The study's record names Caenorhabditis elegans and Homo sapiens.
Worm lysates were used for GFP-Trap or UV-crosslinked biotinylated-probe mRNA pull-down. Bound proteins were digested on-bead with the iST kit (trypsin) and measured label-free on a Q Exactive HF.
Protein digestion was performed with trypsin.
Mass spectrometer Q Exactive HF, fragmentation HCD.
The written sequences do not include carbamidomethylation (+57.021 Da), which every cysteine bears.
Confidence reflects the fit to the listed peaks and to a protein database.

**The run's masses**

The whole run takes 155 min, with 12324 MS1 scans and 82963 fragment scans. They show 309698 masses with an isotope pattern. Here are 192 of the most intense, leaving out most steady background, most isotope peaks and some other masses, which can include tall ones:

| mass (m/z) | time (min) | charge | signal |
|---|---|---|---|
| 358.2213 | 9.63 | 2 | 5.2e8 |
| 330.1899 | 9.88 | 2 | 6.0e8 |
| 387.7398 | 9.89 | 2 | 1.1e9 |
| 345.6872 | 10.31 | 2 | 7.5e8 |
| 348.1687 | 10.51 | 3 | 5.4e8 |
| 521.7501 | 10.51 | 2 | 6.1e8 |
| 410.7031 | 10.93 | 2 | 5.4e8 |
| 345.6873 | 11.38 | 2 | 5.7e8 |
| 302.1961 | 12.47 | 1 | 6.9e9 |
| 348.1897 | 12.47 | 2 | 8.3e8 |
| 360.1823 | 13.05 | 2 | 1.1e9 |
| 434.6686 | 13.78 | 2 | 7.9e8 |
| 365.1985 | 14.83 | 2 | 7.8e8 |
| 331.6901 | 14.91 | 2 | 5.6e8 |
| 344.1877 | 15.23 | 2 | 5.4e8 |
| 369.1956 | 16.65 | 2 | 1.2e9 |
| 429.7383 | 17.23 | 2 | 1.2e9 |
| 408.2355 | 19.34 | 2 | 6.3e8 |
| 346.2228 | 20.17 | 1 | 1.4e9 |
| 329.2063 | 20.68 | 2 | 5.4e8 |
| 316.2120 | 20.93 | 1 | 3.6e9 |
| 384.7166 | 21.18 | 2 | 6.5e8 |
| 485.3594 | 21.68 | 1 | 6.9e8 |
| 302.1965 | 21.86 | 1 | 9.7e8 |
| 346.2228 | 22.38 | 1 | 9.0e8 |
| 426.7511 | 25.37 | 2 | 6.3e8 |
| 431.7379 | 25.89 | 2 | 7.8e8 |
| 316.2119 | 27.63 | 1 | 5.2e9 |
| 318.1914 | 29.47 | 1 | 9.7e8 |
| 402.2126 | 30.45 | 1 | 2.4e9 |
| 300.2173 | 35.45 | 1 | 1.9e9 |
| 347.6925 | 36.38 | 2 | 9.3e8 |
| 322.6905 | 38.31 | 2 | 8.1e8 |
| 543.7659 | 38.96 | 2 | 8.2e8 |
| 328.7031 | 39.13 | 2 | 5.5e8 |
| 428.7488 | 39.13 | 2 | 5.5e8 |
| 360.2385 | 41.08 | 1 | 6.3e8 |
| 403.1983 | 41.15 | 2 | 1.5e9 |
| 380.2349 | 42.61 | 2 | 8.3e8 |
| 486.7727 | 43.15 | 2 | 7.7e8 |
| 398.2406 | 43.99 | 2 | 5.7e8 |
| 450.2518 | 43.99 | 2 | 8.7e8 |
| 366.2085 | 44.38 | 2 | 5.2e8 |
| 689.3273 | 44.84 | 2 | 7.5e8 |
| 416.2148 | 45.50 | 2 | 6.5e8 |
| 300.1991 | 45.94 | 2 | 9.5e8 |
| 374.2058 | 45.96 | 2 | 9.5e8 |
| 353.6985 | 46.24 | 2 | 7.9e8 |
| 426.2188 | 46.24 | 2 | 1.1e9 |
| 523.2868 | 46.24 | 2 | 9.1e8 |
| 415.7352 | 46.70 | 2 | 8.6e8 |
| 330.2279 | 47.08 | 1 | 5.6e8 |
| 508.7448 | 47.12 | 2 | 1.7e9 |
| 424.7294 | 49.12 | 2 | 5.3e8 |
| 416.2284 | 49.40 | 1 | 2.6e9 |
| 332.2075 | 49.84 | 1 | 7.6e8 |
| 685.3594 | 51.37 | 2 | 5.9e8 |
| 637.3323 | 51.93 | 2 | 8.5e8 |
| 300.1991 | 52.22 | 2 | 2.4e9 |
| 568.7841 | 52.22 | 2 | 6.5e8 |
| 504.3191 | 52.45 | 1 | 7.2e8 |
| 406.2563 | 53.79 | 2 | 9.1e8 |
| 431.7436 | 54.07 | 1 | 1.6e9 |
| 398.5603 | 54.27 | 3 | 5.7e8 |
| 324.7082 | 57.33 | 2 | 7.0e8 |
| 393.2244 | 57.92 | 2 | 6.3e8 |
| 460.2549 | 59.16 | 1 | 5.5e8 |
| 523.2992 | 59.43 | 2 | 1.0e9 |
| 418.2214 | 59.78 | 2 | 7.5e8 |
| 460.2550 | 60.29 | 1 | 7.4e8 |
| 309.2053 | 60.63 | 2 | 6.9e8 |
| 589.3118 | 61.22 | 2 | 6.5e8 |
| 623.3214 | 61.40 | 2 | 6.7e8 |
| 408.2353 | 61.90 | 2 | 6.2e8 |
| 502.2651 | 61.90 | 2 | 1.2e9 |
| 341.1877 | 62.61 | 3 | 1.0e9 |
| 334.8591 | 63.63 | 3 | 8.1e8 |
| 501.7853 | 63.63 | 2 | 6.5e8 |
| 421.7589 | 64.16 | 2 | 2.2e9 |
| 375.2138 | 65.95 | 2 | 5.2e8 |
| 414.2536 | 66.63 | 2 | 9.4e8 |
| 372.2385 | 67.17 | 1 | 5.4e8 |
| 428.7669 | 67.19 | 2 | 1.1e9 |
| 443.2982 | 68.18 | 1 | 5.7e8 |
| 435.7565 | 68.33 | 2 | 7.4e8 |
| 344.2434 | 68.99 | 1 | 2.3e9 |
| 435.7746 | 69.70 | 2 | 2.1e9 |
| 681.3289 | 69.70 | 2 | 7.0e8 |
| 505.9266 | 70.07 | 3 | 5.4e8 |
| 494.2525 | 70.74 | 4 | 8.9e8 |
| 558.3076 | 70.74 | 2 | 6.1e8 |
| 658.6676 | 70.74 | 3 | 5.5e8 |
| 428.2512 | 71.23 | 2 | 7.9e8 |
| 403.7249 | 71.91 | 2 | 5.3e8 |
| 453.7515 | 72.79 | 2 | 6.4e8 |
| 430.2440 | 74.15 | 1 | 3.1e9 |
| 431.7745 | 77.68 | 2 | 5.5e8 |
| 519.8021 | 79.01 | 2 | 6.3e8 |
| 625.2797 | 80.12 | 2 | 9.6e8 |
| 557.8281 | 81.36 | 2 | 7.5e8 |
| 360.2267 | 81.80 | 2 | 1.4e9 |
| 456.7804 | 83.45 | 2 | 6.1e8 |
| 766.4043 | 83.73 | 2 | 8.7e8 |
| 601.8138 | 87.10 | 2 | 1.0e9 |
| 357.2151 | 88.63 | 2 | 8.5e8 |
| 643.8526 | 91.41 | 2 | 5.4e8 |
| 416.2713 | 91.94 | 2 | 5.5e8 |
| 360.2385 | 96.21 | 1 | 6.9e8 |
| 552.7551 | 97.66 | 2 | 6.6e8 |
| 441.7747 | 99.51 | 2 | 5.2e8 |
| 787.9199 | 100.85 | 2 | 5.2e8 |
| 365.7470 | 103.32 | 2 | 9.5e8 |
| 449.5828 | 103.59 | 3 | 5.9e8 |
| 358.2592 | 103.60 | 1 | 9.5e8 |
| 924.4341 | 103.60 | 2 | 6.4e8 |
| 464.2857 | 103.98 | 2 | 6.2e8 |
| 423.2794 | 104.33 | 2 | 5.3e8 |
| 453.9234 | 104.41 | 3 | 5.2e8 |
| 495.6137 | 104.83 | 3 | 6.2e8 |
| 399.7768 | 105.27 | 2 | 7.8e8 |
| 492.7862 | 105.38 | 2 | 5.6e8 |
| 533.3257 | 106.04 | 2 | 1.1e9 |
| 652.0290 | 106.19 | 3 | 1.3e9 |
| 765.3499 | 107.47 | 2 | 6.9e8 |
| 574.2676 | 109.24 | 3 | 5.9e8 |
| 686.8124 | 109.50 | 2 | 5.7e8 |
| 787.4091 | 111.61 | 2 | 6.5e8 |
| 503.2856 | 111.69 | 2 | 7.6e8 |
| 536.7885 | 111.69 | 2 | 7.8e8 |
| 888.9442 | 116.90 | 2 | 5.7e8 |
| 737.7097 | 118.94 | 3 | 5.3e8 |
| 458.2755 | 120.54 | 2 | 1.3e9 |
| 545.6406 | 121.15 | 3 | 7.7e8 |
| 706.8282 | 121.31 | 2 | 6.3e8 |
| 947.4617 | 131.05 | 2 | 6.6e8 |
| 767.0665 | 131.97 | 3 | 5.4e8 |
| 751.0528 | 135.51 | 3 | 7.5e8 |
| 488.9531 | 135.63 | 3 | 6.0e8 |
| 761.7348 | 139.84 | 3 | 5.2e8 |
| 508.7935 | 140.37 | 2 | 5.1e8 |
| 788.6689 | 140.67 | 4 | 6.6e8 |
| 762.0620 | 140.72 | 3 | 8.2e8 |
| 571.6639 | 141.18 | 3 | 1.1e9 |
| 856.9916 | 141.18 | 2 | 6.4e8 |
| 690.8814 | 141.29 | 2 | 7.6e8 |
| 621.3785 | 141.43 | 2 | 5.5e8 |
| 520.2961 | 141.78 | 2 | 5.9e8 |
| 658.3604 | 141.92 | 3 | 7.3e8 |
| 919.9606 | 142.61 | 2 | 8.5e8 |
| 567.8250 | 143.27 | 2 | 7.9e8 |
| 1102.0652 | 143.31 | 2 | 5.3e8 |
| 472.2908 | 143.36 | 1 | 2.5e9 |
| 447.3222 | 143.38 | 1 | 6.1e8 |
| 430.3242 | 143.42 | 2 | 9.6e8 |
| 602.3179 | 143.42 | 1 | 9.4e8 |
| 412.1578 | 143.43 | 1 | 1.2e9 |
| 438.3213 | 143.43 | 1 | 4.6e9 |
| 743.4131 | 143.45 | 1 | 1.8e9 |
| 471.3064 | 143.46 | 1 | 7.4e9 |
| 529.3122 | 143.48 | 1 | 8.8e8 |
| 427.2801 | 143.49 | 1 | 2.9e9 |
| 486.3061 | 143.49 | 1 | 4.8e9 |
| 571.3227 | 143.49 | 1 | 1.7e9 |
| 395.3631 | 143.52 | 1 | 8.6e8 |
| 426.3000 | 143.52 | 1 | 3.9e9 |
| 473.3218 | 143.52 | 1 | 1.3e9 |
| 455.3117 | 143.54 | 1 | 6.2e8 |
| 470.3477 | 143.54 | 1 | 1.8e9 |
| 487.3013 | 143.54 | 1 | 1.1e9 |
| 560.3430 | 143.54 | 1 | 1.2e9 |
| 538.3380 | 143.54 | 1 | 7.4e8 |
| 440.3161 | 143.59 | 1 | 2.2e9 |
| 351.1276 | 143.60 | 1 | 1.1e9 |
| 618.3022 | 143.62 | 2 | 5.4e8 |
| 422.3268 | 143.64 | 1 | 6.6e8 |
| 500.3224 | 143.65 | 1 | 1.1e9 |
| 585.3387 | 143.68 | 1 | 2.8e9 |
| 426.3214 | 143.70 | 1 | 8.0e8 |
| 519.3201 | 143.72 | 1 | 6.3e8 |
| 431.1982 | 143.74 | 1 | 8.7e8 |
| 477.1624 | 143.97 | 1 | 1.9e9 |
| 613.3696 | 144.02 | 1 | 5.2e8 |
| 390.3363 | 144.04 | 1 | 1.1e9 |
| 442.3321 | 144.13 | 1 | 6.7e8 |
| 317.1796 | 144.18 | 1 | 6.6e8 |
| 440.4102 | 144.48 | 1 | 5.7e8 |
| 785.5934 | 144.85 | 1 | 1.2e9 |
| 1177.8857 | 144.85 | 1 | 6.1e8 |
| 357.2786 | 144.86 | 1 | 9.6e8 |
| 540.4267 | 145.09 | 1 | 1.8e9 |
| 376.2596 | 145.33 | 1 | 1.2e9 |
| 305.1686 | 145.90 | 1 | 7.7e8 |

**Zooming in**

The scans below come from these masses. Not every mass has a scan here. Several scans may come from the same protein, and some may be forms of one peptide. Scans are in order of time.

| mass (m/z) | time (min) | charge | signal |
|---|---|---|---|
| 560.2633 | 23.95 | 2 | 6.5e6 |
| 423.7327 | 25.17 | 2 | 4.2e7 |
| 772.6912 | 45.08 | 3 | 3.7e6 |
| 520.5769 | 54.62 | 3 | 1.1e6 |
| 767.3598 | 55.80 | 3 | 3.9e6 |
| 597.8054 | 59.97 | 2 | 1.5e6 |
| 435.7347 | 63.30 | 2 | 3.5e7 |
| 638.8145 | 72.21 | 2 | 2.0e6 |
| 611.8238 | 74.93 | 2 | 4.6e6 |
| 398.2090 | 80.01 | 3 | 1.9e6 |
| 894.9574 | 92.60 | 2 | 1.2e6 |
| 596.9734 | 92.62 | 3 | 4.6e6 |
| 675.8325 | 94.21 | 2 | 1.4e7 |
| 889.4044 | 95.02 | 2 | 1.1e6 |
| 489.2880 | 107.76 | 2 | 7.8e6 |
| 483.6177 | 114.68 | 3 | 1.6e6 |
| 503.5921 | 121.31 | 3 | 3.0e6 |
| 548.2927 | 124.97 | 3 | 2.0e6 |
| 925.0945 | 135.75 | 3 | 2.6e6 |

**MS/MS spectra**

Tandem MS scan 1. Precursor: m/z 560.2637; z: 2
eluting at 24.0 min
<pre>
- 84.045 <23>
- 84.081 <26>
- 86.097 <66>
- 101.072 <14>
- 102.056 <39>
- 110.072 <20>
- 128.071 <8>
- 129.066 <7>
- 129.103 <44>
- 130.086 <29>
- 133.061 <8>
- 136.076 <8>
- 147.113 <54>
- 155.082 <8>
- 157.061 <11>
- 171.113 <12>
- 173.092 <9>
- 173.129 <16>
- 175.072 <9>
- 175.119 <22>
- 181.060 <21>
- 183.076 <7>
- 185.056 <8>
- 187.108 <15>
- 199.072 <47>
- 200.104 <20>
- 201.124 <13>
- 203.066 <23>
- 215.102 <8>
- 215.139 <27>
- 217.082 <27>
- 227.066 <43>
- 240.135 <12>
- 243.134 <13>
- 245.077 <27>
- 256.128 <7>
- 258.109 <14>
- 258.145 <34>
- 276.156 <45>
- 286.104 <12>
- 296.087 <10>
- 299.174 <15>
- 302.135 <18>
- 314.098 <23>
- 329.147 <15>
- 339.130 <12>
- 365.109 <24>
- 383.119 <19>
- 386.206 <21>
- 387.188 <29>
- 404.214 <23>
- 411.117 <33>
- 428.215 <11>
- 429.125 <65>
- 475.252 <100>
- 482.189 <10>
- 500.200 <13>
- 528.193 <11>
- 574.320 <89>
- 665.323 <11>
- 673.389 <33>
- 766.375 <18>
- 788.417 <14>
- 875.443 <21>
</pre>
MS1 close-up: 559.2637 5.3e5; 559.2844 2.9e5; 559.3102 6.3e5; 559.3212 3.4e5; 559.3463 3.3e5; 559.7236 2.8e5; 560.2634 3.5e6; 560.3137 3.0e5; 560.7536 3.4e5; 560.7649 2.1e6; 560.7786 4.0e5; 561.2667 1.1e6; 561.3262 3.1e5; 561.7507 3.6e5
Putative peptide: EDSDVVAQEK
Posterior probability: 99%
What each peak is: [(475.252, "y4"), (574.320, "y5"), (429.125, "b4-H2O"), (147.113, "y1"), (276.156, "y2"), (129.103, "y1-H2O"), (227.066, "b2-H2O"), (102.056, "a1"), (258.145, "y2-H2O"), (673.389, "y6"), (387.188, "y3-NH3"), (130.086, "y1-NH3"), (245.077, "b2"), (217.082, "a2"), (84.081, "immonium K-NH3"), (314.098, "b3-H2O"), (84.045, "immonium E-H2O"), (404.214, "y3"), (203.066, "int(DS)"), (386.206, "y3-H2O"), (875.443, "y8"), (200.104, "int(AQ)"), (302.135, "int(SDV)"), (329.147, "int(AQE)"), (187.108, "int(DV-CO)"), (299.174, "int(VAQ)"), (101.072, "immonium Q"), (788.417, "y7"), (258.109, "int(QE)"), (171.113, "int(VA)"), (528.193, "b5-H2O"), (428.215, "int(VAQE)"), (175.072, "int(DS-CO)"), (215.102, "int(DV)"), (185.056, "int(DS-H2O)")]

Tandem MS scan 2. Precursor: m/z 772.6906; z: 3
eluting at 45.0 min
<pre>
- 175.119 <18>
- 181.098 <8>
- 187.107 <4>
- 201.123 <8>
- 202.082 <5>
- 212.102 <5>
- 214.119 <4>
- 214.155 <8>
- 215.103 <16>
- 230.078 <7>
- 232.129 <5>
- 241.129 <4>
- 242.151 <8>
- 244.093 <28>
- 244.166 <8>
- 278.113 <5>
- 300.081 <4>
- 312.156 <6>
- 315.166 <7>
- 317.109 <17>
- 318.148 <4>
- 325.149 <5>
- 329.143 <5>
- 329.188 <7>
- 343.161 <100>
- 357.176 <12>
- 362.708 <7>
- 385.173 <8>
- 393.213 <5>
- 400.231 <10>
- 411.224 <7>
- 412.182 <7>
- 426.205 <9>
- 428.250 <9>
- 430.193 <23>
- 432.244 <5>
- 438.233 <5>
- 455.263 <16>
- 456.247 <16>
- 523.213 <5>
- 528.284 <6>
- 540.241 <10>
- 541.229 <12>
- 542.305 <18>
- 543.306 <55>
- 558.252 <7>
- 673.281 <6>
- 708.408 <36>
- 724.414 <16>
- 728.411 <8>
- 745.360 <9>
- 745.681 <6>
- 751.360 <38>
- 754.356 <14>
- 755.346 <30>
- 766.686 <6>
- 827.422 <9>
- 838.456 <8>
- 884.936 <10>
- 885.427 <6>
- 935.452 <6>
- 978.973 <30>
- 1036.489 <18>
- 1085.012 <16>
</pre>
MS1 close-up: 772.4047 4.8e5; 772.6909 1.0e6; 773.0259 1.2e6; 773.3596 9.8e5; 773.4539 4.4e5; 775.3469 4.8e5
Putative peptide: M[Oxidation]PDSTDEQSRDTVNPVQPQR
Posterior probability: 99%
What each peak is: [(751.360, "parent-CH4SO+++"), (978.973, "y17++"), (430.193, "int(DTVN)"), (175.119, "y1"), (1036.489, "y18++"), (724.414, "y6"), (1085.012, "y19++"), (400.231, "y3"), (884.936, "y15++"), (827.422, "y14++"), (838.456, "y7"), (181.098, "b2-CH4SO"), (362.708, "y6++"), (315.166, "int(TVN)"), (766.686, "parent-H2O+++"), (935.452, "y16++"), (528.284, "y4")]

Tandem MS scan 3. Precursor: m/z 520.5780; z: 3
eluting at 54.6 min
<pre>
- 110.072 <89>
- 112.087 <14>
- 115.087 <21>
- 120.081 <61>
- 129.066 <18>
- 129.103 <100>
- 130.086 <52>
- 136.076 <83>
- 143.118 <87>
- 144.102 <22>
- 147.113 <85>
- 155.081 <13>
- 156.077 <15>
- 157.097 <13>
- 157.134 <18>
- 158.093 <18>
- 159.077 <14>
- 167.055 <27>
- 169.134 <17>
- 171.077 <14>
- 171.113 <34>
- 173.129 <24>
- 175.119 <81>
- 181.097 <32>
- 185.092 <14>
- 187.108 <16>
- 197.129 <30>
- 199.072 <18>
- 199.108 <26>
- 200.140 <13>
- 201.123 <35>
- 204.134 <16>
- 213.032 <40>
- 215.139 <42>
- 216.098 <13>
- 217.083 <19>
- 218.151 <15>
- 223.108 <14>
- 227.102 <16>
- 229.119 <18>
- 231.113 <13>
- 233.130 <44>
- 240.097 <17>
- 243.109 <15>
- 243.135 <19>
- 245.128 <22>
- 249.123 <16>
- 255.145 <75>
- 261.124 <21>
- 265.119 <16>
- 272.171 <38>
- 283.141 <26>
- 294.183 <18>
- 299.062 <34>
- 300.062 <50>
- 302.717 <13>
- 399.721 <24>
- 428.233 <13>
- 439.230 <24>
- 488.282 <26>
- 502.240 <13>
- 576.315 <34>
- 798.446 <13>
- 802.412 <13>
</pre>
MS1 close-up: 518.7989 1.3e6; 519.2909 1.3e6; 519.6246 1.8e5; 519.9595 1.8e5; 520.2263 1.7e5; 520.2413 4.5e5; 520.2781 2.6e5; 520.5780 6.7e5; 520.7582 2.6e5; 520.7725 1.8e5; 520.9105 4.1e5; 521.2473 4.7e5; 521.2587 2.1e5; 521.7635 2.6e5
Putative peptide: no peptide assigned

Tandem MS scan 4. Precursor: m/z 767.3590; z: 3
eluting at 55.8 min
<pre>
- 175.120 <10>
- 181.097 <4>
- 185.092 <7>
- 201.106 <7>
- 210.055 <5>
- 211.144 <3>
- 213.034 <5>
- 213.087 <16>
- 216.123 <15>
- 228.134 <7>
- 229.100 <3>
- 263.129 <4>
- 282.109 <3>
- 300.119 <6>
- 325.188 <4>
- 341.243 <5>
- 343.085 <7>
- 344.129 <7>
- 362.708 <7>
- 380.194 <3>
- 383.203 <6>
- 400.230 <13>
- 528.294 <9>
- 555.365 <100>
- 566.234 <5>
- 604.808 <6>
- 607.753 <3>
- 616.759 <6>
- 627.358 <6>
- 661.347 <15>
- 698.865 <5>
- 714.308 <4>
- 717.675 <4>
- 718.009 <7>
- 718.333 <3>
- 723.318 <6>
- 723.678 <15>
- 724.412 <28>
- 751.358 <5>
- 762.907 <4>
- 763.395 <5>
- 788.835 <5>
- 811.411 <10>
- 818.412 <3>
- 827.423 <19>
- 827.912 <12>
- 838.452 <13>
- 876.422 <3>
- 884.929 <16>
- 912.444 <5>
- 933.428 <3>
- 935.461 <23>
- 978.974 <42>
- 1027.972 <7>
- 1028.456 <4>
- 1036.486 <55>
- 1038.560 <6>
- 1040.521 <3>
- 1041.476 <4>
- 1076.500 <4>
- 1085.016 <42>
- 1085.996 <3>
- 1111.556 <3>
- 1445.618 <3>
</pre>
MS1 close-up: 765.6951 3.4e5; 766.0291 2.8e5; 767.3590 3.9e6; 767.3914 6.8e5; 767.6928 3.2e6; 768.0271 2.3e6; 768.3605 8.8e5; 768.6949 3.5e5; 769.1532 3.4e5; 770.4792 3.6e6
Relative to scan 2, the neutral mass is about 15.99 Da lighter. Recurring here: scan 2's y6++, y7, y14++, y15++, y16++, y17++, y18++ and y19++.
Putative peptide: MPDSTDEQSRDTVNPVQPQR
Posterior probability: 99%
What each peak is: [(1036.486, "y18++"), (1085.016, "y19++"), (978.974, "y17++"), (724.412, "y6"), (935.461, "y16++"), (827.423, "y14++"), (884.929, "y15++"), (213.087, "int(PD)"), (723.678, "y19+++"), (400.230, "y3"), (838.452, "y7"), (175.120, "y1"), (528.294, "y4"), (228.134, "int(VQ)"), (185.092, "int(PD-CO)"), (201.106, "a2"), (1027.972, "y18-NH3++"), (362.708, "y6++"), (344.129, "b3"), (383.203, "y3-NH3"), (627.358, "y5"), (1038.560, "y9"), (300.119, "int(PDS)"), (698.865, "y12++"), (788.835, "b14++"), (325.188, "int(PVQ)"), (762.907, "y13++"), (1076.500, "y19-NH3++"), (229.100, "b2"), (876.422, "y15-NH3++"), (282.109, "int(PDS-H2O)"), (818.412, "y14-H2O++")]

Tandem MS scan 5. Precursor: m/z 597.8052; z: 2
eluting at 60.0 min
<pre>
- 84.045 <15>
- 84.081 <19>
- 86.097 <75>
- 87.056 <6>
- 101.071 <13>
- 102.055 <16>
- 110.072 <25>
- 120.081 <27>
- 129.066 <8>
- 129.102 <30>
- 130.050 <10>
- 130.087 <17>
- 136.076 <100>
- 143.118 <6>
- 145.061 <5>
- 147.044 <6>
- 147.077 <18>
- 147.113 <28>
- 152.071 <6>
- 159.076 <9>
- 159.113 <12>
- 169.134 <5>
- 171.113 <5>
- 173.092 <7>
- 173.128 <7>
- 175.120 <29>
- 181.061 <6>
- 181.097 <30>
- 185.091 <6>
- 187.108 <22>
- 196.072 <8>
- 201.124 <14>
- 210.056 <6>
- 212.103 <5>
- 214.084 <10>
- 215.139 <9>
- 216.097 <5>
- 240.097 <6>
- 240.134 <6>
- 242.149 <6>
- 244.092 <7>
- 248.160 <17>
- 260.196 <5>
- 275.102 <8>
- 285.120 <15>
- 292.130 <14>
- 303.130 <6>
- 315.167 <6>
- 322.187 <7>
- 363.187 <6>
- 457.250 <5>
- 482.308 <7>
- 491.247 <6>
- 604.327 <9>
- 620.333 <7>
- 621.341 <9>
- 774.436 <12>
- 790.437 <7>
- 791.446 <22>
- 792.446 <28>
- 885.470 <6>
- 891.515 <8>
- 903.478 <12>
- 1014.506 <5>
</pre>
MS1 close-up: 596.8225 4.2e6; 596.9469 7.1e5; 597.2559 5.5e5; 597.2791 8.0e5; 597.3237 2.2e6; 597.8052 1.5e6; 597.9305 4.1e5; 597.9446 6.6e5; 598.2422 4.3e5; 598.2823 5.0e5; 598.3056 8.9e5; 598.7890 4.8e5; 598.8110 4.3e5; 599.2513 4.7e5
Putative peptide: YQEGLLQDTK
Posterior probability: 99%
What each peak is: [(136.076, "immonium Y"), (86.097, "immonium L/I"), (129.102, "y1-H2O"), (147.113, "y1"), (84.081, "immonium K-NH3"), (248.160, "y2"), (130.087, "y1-NH3"), (102.055, "immonium E"), (84.045, "immonium E-H2O"), (292.130, "b2"), (101.071, "immonium Q"), (774.436, "y7"), (903.478, "y8"), (604.327, "y5"), (275.102, "b2-NH3"), (491.247, "y4"), (363.187, "y3"), (885.470, "y8-H2O"), (1014.506, "y9-NH3")]

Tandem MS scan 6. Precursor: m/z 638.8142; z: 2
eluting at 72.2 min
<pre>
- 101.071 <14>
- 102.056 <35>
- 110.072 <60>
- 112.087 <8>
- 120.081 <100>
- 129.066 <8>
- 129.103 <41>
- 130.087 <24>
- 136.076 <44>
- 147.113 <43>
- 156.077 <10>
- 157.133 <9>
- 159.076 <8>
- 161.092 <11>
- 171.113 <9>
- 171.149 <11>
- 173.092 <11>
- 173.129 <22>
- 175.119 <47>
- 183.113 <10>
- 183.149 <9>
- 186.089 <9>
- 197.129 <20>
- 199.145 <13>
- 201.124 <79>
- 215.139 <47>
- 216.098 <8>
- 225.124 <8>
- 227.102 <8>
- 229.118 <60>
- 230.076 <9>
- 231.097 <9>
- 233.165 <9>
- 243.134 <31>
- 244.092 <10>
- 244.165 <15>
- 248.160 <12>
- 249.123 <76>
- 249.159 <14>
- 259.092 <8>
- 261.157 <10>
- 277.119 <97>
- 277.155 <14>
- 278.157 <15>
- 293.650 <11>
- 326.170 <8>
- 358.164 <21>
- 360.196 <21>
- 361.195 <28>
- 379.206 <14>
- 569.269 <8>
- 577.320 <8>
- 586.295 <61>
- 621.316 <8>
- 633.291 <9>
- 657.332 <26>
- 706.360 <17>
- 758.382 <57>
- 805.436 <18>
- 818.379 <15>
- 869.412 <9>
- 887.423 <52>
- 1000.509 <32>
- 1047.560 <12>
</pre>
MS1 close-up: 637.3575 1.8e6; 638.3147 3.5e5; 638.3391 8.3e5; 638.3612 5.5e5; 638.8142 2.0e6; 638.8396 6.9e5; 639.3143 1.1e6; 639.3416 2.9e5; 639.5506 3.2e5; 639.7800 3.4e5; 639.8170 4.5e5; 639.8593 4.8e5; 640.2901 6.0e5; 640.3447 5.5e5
Putative peptide: FEIETAPENAR
Posterior probability: 99%
What each peak is: [(120.081, "immonium F"), (277.119, "b2"), (249.123, "a2"), (586.295, "y5"), (758.382, "y7"), (887.423, "y8"), (175.119, "y1"), (102.056, "immonium E"), (1000.509, "y9"), (657.332, "y6"), (360.196, "y3"), (293.650, "y5++"), (869.412, "y8-H2O"), (569.269, "y5-NH3"), (112.087, "immonium R-NH3")]

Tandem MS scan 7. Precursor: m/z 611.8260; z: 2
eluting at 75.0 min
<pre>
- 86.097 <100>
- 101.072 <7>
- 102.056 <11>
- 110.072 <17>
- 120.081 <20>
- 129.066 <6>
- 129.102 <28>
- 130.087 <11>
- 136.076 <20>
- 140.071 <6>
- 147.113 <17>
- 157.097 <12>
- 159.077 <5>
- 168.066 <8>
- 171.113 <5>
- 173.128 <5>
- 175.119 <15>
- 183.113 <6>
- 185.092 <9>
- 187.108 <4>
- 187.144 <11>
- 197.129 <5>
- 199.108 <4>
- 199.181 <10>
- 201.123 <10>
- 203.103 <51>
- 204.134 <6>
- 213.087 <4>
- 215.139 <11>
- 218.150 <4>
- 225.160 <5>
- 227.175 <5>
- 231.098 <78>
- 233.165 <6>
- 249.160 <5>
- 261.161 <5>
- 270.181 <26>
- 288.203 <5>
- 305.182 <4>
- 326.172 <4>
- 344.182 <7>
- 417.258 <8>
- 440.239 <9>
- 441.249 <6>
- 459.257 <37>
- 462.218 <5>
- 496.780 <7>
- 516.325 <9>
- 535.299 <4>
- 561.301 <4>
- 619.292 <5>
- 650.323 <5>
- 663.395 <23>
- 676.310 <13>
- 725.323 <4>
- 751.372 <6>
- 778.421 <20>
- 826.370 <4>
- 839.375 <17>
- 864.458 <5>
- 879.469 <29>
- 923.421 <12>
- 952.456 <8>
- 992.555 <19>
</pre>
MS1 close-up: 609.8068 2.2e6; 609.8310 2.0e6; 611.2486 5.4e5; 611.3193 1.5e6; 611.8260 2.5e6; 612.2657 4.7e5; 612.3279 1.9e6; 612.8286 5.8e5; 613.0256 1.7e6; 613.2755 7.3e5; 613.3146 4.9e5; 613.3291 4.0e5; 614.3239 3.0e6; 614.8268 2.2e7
Putative peptide: TELTDFVNRK
Posterior probability: 99%
What each peak is: [(86.097, "immonium L/I"), (231.098, "b2"), (203.103, "a2"), (879.469, "y7"), (129.102, "y1-H2O"), (663.395, "y5"), (778.421, "y6"), (120.081, "immonium F"), (992.555, "y8"), (147.113, "y1"), (102.056, "immonium E"), (215.139, "int(LT)"), (187.144, "int(LT-CO)"), (130.087, "y1-NH3"), (516.325, "y4"), (440.239, "y7++"), (417.258, "y3"), (496.780, "y8++"), (344.182, "b3"), (197.129, "int(LT-H2O)"), (213.087, "b2-H2O"), (561.301, "y9++"), (326.172, "b3-H2O")]

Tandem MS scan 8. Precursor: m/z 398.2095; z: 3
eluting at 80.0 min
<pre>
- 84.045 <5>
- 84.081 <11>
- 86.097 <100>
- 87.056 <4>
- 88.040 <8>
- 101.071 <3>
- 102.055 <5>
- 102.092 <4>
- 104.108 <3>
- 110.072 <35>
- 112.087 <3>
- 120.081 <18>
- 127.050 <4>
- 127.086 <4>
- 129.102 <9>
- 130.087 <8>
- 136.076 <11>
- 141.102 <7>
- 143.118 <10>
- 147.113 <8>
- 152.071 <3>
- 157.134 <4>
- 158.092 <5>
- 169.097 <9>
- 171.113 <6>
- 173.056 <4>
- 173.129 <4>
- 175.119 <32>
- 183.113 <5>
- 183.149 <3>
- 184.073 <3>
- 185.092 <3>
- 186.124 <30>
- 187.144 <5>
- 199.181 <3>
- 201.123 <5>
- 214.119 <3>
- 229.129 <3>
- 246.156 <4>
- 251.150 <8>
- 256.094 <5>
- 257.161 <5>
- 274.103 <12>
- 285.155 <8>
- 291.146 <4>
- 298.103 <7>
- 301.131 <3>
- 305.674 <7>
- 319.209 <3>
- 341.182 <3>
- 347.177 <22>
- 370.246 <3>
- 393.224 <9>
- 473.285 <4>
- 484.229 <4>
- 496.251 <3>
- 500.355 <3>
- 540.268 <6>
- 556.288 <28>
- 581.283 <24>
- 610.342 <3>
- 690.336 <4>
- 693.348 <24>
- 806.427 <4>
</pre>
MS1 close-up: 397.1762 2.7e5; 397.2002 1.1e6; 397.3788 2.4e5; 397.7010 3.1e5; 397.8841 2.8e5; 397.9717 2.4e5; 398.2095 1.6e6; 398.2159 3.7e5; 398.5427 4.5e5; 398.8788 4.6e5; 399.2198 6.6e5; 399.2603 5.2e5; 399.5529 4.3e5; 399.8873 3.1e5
Putative peptide: LGDTLHYFAR
Posterior probability: 99%
What each peak is: [(86.097, "immonium L/I"), (110.072, "immonium H"), (175.119, "y1"), (556.288, "y4"), (693.348, "y5"), (347.177, "y5++"), (120.081, "immonium F"), (274.103, "int(GDT)"), (136.076, "immonium Y"), (143.118, "a2"), (393.224, "y3"), (88.040, "immonium D"), (251.150, "int(LH)"), (540.268, "y9++"), (171.113, "b2"), (256.094, "int(GDT-H2O)"), (158.092, "y1-NH3"), (806.427, "y6"), (173.056, "int(GD)"), (246.156, "y2"), (301.131, "int(HY)"), (229.129, "y2-NH3"), (112.087, "immonium R-NH3")]

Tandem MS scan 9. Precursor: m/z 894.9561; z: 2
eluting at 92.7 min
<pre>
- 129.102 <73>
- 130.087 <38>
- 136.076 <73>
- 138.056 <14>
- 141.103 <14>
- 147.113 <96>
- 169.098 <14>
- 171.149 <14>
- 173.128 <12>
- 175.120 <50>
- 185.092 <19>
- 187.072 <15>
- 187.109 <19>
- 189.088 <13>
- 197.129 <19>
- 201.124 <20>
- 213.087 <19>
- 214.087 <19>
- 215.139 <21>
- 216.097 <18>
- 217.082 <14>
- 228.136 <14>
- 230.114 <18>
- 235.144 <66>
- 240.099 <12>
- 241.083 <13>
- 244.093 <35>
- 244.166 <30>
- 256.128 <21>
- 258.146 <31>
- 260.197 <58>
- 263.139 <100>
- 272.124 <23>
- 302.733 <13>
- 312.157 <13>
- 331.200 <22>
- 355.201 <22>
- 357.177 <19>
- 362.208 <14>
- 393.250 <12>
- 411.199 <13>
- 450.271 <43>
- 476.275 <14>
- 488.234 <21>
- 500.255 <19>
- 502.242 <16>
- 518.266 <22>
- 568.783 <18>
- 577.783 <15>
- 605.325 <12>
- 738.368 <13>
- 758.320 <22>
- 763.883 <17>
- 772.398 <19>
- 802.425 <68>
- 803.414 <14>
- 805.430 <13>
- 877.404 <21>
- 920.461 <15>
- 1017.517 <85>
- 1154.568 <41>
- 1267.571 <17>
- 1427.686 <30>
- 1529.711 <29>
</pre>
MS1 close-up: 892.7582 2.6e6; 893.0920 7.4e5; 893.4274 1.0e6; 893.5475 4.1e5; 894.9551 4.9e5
Putative peptide: VYVSSVHPDLSETDLK
Posterior probability: 99%
What each peak is: [(263.139, "b2"), (147.113, "y1"), (1017.517, "y9"), (136.076, "immonium Y"), (129.102, "y1-H2O"), (235.144, "a2"), (260.197, "y2"), (1154.568, "y10"), (130.087, "y1-NH3"), (1427.686, "y13"), (1529.711, "b14"), (518.266, "b5-H2O"), (201.124, "int(LS)"), (187.109, "int(VS)"), (772.398, "b7"), (500.255, "y9-H2O++"), (213.087, "int(PD)"), (185.092, "int(PD-CO)"), (568.783, "y10-H2O++"), (763.883, "y14++"), (577.783, "y10++"), (920.461, "y8"), (217.082, "int(SE)"), (476.275, "y4"), (169.098, "int(VS-H2O)"), (362.208, "b3"), (411.199, "int(SSVH)"), (189.088, "int(SE-CO)"), (805.430, "y7"), (173.128, "int(LS-CO)")]

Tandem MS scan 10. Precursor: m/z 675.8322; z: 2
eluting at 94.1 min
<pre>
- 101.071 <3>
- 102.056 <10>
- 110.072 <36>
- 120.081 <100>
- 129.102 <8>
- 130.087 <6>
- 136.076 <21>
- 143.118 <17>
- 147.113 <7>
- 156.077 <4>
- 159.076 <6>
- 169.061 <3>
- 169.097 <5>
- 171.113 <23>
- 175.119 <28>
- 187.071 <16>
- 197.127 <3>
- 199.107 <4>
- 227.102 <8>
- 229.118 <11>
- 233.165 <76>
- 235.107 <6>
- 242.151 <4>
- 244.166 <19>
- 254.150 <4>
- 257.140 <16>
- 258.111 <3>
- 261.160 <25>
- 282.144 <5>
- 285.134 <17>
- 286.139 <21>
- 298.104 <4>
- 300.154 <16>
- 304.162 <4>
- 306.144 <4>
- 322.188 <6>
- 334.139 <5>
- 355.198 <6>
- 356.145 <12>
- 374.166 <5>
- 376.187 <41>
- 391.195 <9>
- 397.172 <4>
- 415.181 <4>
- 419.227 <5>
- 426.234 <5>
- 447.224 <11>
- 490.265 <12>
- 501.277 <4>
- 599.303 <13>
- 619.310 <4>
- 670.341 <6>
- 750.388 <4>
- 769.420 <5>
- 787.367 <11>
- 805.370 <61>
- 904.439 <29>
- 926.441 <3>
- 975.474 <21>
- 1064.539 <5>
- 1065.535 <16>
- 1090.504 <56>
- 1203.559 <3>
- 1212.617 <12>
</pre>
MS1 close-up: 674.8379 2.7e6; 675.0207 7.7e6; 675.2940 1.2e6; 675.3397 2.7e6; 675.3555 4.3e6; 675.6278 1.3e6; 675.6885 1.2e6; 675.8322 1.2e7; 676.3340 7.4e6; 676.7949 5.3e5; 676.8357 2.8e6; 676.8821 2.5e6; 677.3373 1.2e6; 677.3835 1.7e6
Putative peptide: FLDAVEGEVSER
Posterior probability: 99%
What each peak is: [(120.081, "immonium F"), (233.165, "a2"), (805.370, "y7"), (1090.504, "y10"), (376.187, "b3"), (904.439, "y8"), (175.119, "y1"), (261.160, "b2"), (171.113, "int(AV)"), (975.474, "y9"), (286.139, "int(DAV)"), (143.118, "int(AV-CO)"), (187.071, "int(DA)"), (300.154, "int(LDA)"), (490.265, "y4"), (447.224, "b4"), (787.367, "y7-H2O"), (229.118, "int(LD)"), (102.056, "immonium E"), (391.195, "y3"), (159.076, "int(DA-CO)"), (419.227, "a4"), (374.166, "y3-NH3"), (619.310, "y5"), (304.162, "y2"), (415.181, "int(DAVE)")]

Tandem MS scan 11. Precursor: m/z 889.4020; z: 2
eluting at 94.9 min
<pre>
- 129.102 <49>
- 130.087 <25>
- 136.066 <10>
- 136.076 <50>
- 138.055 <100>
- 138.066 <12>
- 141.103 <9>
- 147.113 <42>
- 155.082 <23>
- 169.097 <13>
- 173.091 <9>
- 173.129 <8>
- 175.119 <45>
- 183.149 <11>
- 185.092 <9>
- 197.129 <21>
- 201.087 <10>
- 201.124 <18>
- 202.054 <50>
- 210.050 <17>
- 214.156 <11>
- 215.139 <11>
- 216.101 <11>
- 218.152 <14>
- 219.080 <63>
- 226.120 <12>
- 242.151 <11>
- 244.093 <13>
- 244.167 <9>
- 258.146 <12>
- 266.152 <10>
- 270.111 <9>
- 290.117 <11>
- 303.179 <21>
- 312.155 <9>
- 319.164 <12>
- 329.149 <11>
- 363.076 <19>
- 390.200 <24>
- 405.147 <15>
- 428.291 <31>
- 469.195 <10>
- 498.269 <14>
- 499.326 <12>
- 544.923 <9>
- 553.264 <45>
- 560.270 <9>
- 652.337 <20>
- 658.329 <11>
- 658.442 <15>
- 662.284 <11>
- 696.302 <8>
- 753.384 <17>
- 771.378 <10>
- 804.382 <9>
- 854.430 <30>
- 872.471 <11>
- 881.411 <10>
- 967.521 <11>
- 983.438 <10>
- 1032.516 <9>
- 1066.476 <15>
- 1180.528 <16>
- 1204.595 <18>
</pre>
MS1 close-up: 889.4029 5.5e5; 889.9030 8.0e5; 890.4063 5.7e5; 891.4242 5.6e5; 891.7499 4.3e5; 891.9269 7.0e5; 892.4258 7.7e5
Putative peptide: AM[Oxidation]ADYDQLTTVYAGDK
Posterior probability: 99%
What each peak is: [(219.080, "b2"), (136.076, "immonium Y"), (129.102, "y1-H2O"), (553.264, "y5"), (147.113, "y1"), (854.430, "y8"), (130.087, "y1-NH3"), (390.200, "y4"), (155.082, "b2-CH4SO"), (652.337, "y6"), (753.384, "y7"), (405.147, "b4"), (244.093, "int(AGD)"), (226.120, "b3-CH4SO"), (319.164, "y3"), (967.521, "y9"), (290.117, "b3"), (771.378, "y14-H2O++")]

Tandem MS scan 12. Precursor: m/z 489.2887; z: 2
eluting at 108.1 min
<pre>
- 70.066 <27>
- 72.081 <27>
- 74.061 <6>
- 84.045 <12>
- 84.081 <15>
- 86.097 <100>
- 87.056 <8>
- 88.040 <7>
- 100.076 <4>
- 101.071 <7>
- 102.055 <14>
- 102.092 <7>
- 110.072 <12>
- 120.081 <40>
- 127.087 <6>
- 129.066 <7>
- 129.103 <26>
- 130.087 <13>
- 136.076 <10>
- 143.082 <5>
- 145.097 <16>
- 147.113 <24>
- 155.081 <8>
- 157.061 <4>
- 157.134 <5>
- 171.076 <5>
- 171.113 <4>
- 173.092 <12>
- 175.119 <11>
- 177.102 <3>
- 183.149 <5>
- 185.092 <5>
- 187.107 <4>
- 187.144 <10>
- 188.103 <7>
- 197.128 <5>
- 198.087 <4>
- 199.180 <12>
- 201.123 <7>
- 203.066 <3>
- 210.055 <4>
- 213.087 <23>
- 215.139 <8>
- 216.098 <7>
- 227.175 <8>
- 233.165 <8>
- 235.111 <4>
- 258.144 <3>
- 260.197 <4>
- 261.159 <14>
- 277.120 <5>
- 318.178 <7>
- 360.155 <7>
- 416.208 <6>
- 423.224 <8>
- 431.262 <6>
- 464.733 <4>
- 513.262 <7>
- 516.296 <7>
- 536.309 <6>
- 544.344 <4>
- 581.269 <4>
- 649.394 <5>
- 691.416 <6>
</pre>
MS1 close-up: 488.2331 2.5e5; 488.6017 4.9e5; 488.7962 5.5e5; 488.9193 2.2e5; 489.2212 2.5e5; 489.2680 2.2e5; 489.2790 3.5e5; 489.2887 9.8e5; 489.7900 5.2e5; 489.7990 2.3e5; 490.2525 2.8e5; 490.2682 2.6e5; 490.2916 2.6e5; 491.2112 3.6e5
Putative peptide: NTLIIFEK
Posterior probability: 98%
What each peak is: [(86.097, "immonium L/I"), (120.081, "immonium F"), (129.103, "y1-H2O"), (147.113, "y1"), (84.081, "immonium K-NH3"), (102.055, "immonium E"), (130.087, "y1-NH3"), (84.045, "immonium E-H2O"), (87.056, "a1"), (423.224, "y3"), (216.098, "b2"), (188.103, "a2"), (74.061, "immonium T"), (536.309, "y4"), (649.394, "y5"), (198.087, "b2-H2O"), (258.144, "y2-H2O")]

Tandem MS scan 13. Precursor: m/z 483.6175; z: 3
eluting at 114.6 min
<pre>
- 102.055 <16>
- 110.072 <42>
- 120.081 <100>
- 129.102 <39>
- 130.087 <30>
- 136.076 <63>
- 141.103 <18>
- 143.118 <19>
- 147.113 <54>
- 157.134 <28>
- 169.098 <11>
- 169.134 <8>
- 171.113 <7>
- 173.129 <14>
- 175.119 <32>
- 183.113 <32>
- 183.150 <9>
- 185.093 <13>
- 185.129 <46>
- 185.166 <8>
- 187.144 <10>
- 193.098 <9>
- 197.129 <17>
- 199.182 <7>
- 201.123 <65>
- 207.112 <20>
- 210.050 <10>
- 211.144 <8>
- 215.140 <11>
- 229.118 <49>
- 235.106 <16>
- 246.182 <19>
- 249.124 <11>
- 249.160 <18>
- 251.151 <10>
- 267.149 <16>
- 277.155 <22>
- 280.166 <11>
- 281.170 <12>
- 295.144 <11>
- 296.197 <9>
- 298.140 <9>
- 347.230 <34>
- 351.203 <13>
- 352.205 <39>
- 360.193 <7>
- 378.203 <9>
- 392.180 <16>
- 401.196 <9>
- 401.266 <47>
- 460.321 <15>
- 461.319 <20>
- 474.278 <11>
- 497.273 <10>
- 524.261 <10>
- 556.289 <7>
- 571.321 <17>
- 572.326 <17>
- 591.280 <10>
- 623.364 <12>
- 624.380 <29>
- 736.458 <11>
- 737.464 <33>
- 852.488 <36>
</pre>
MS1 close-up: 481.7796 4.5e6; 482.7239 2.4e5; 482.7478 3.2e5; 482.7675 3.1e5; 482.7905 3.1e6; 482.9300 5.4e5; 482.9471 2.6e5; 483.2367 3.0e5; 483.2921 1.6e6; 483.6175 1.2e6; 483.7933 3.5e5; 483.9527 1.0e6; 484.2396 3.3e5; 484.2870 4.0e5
Putative peptide: no reliable match

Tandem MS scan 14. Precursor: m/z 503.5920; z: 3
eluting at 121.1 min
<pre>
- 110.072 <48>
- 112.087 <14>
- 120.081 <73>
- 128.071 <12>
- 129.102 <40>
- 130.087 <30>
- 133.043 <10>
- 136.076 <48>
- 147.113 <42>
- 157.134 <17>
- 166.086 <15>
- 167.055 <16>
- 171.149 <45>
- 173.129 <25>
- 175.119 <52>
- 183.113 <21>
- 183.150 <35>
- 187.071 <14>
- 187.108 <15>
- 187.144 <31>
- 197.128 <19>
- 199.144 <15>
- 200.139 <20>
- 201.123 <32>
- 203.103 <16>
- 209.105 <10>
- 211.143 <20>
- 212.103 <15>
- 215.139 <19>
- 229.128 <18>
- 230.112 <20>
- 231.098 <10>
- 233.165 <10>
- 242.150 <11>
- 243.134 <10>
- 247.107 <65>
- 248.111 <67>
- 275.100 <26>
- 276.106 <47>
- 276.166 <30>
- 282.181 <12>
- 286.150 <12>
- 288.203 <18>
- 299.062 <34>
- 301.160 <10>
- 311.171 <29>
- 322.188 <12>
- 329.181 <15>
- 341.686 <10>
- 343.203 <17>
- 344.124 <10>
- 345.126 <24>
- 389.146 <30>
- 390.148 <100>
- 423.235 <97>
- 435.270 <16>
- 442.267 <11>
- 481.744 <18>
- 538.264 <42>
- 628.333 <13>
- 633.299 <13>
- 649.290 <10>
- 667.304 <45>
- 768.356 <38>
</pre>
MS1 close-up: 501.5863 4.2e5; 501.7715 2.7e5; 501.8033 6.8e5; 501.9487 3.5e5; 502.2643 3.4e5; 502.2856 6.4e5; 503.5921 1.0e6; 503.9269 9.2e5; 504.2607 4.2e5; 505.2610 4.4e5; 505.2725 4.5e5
Putative peptide: VTQLADITEDTRF
Posterior probability: 99%
What each peak is: [(423.235, "y3"), (120.081, "immonium F"), (667.304, "y5"), (538.264, "y4"), (768.356, "y6"), (201.123, "b2"), (311.171, "b3-H2O"), (173.129, "a2"), (183.113, "b2-H2O"), (329.181, "b3"), (166.086, "y1"), (112.087, "immonium R-NH3"), (628.333, "b6"), (322.188, "y2"), (442.267, "b4"), (649.290, "y5-H2O")]

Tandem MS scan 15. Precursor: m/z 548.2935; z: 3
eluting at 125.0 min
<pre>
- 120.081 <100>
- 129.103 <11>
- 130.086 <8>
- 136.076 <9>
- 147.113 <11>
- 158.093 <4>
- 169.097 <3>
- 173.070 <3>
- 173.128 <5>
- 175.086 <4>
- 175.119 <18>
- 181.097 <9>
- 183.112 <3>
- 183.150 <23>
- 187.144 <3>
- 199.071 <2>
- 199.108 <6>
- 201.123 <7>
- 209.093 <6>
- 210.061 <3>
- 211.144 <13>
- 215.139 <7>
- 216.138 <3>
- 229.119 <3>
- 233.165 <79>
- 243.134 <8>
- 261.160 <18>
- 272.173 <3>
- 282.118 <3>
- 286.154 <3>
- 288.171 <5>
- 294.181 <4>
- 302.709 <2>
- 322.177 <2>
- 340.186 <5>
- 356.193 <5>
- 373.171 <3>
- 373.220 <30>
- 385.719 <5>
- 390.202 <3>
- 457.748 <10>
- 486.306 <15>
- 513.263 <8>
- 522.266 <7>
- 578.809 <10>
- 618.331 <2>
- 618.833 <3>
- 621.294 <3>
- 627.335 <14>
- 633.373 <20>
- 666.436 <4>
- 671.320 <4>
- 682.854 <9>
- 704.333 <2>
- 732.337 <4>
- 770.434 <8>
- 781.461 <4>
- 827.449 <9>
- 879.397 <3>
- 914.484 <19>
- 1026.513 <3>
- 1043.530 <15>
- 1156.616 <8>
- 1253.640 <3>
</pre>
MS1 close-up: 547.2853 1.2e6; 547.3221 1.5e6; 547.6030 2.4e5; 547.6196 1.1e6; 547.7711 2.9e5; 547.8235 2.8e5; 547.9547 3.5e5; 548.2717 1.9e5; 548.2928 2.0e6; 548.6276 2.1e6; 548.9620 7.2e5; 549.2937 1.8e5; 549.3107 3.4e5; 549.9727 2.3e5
Putative peptide: FIEPLESGHFLPTR
Posterior probability: 99%
What each peak is: [(120.081, "immonium F"), (233.165, "a2"), (373.220, "y3"), (183.150, "int(PL-CO)"), (633.373, "y5"), (914.484, "y8"), (261.160, "b2"), (175.119, "y1"), (1043.530, "y9"), (486.306, "y4"), (627.335, "y11++"), (211.144, "int(PL)"), (457.748, "y8++"), (578.809, "y10++"), (682.854, "y12-H2O++"), (827.449, "y7"), (181.097, "int(PT-H2O)"), (1156.616, "y10"), (513.263, "y9-H2O++"), (770.434, "y6"), (243.134, "int(IE)"), (215.139, "int(IE-CO)"), (522.266, "y9++"), (199.108, "int(PT)"), (356.193, "y3-NH3"), (385.719, "y6++"), (340.186, "int(IEP)"), (158.093, "y1-NH3"), (618.833, "y11-H2O++ isotope"), (390.202, "b3"), (1026.513, "y9-NH3"), (282.118, "int(SGH)"), (618.331, "y11-H2O++"), (322.177, "int(IEP-H2O)")]

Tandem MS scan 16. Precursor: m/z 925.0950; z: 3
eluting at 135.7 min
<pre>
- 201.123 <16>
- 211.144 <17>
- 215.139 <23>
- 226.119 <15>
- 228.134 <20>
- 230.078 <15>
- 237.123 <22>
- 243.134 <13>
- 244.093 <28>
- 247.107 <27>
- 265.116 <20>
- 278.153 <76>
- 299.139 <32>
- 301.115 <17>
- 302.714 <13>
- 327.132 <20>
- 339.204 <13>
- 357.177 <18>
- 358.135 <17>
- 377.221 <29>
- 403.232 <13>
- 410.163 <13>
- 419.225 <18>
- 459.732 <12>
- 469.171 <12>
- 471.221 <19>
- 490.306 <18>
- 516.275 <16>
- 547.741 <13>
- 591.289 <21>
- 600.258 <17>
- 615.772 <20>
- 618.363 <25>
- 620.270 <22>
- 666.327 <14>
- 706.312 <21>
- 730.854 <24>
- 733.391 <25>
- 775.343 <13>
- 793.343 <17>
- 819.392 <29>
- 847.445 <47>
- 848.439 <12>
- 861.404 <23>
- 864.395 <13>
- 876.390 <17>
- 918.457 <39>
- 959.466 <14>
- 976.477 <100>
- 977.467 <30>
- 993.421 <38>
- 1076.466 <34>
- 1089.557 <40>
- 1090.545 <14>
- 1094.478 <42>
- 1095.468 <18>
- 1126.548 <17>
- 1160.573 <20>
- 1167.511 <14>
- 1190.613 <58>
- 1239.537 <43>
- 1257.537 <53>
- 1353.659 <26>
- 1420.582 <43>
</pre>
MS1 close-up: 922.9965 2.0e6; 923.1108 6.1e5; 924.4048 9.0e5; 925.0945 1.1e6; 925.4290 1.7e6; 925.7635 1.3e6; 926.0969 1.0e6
Putative peptide: LNDPEHSAETYYYTIENDQLVMK
Posterior probability: 99%
What each peak is: [(976.477, "y8"), (278.153, "y2"), (1190.613, "y10"), (1257.537, "b11"), (847.445, "y7"), (1420.582, "b12"), (1239.537, "b11-H2O"), (1094.478, "b10"), (1089.557, "y9"), (993.421, "b9"), (1076.466, "b10-H2O"), (299.139, "int(YY-CO)"), (377.221, "y3"), (244.093, "int(EN)"), (247.107, "int(TY-H2O)"), (1353.659, "y11"), (618.363, "y5"), (733.391, "y6"), (215.139, "int(TI)"), (237.123, "int(TY-CO)"), (620.270, "b11-H2O++"), (706.312, "b6"), (327.132, "int(YY)"), (265.116, "int(TY)"), (228.134, "b2"), (471.221, "int(NDQL)"), (490.306, "y4"), (357.177, "int(IEN)"), (358.135, "int(NDQ)"), (793.343, "b7"), (230.078, "int(ND)"), (959.466, "y8-NH3"), (1167.511, "y19++"), (864.395, "b8"), (243.134, "int(IE)"), (547.741, "b10++"), (775.343, "b7-H2O")]

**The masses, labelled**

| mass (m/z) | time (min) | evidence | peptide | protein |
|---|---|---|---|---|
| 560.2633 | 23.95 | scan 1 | EDSDVVAQEK | rnp-2 |
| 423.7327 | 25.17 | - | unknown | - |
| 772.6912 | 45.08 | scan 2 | M[Oxidation]PDSTDEQSRDTVNPVQPQR | rab-10 |
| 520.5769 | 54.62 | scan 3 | unknown | - |
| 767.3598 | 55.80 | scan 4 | MPDSTDEQSRDTVNPVQPQR | rab-10 |
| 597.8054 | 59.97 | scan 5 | YQEGLLQDTK | ubr-4 |
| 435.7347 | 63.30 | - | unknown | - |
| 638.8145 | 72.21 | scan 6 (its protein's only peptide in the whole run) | FEIETAPENAR | dpy-27 (rests on one peptide) |
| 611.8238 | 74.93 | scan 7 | TELTDFVNRK | spp-27 |
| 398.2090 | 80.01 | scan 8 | LGDTLHYFAR | snx-6 |
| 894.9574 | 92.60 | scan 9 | VYVSSVHPDLSETDLK | rnp-6 |
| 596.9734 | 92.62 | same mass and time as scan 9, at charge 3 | VYVSSVHPDLSETDLK | rnp-6 |
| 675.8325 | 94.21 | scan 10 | FLDAVEGEVSER | spp-27 |
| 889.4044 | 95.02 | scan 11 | AM[Oxidation]ADYDQLTTVYAGDK | ctg-1 |
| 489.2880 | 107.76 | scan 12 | NTLIIFEK | ubr-4 |
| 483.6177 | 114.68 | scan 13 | unknown | - |
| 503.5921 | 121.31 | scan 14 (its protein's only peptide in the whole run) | VTQLADITEDTRF | tsp-1 (rests on one peptide) |
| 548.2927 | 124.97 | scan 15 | FIEPLESGHFLPTR | ubr-4 |
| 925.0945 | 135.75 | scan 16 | LNDPEHSAETYYYTIENDQLVMK | lbp-3 |

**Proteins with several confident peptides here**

- Scans 5, 12 and 15: 3 peptides of UBR-type domain-containing protein (ubr-4, A0A0S4XR36). These scans cover residues 262-269, 1052-1061 and 1393-1406 of its 4218 residues.
- Scans 7 and 10: 2 peptides of Saposin B-type domain-containing protein (spp-27, A0A2C9C3X7). These scans cover residues 54-63 and 87-98 of its 110 residues.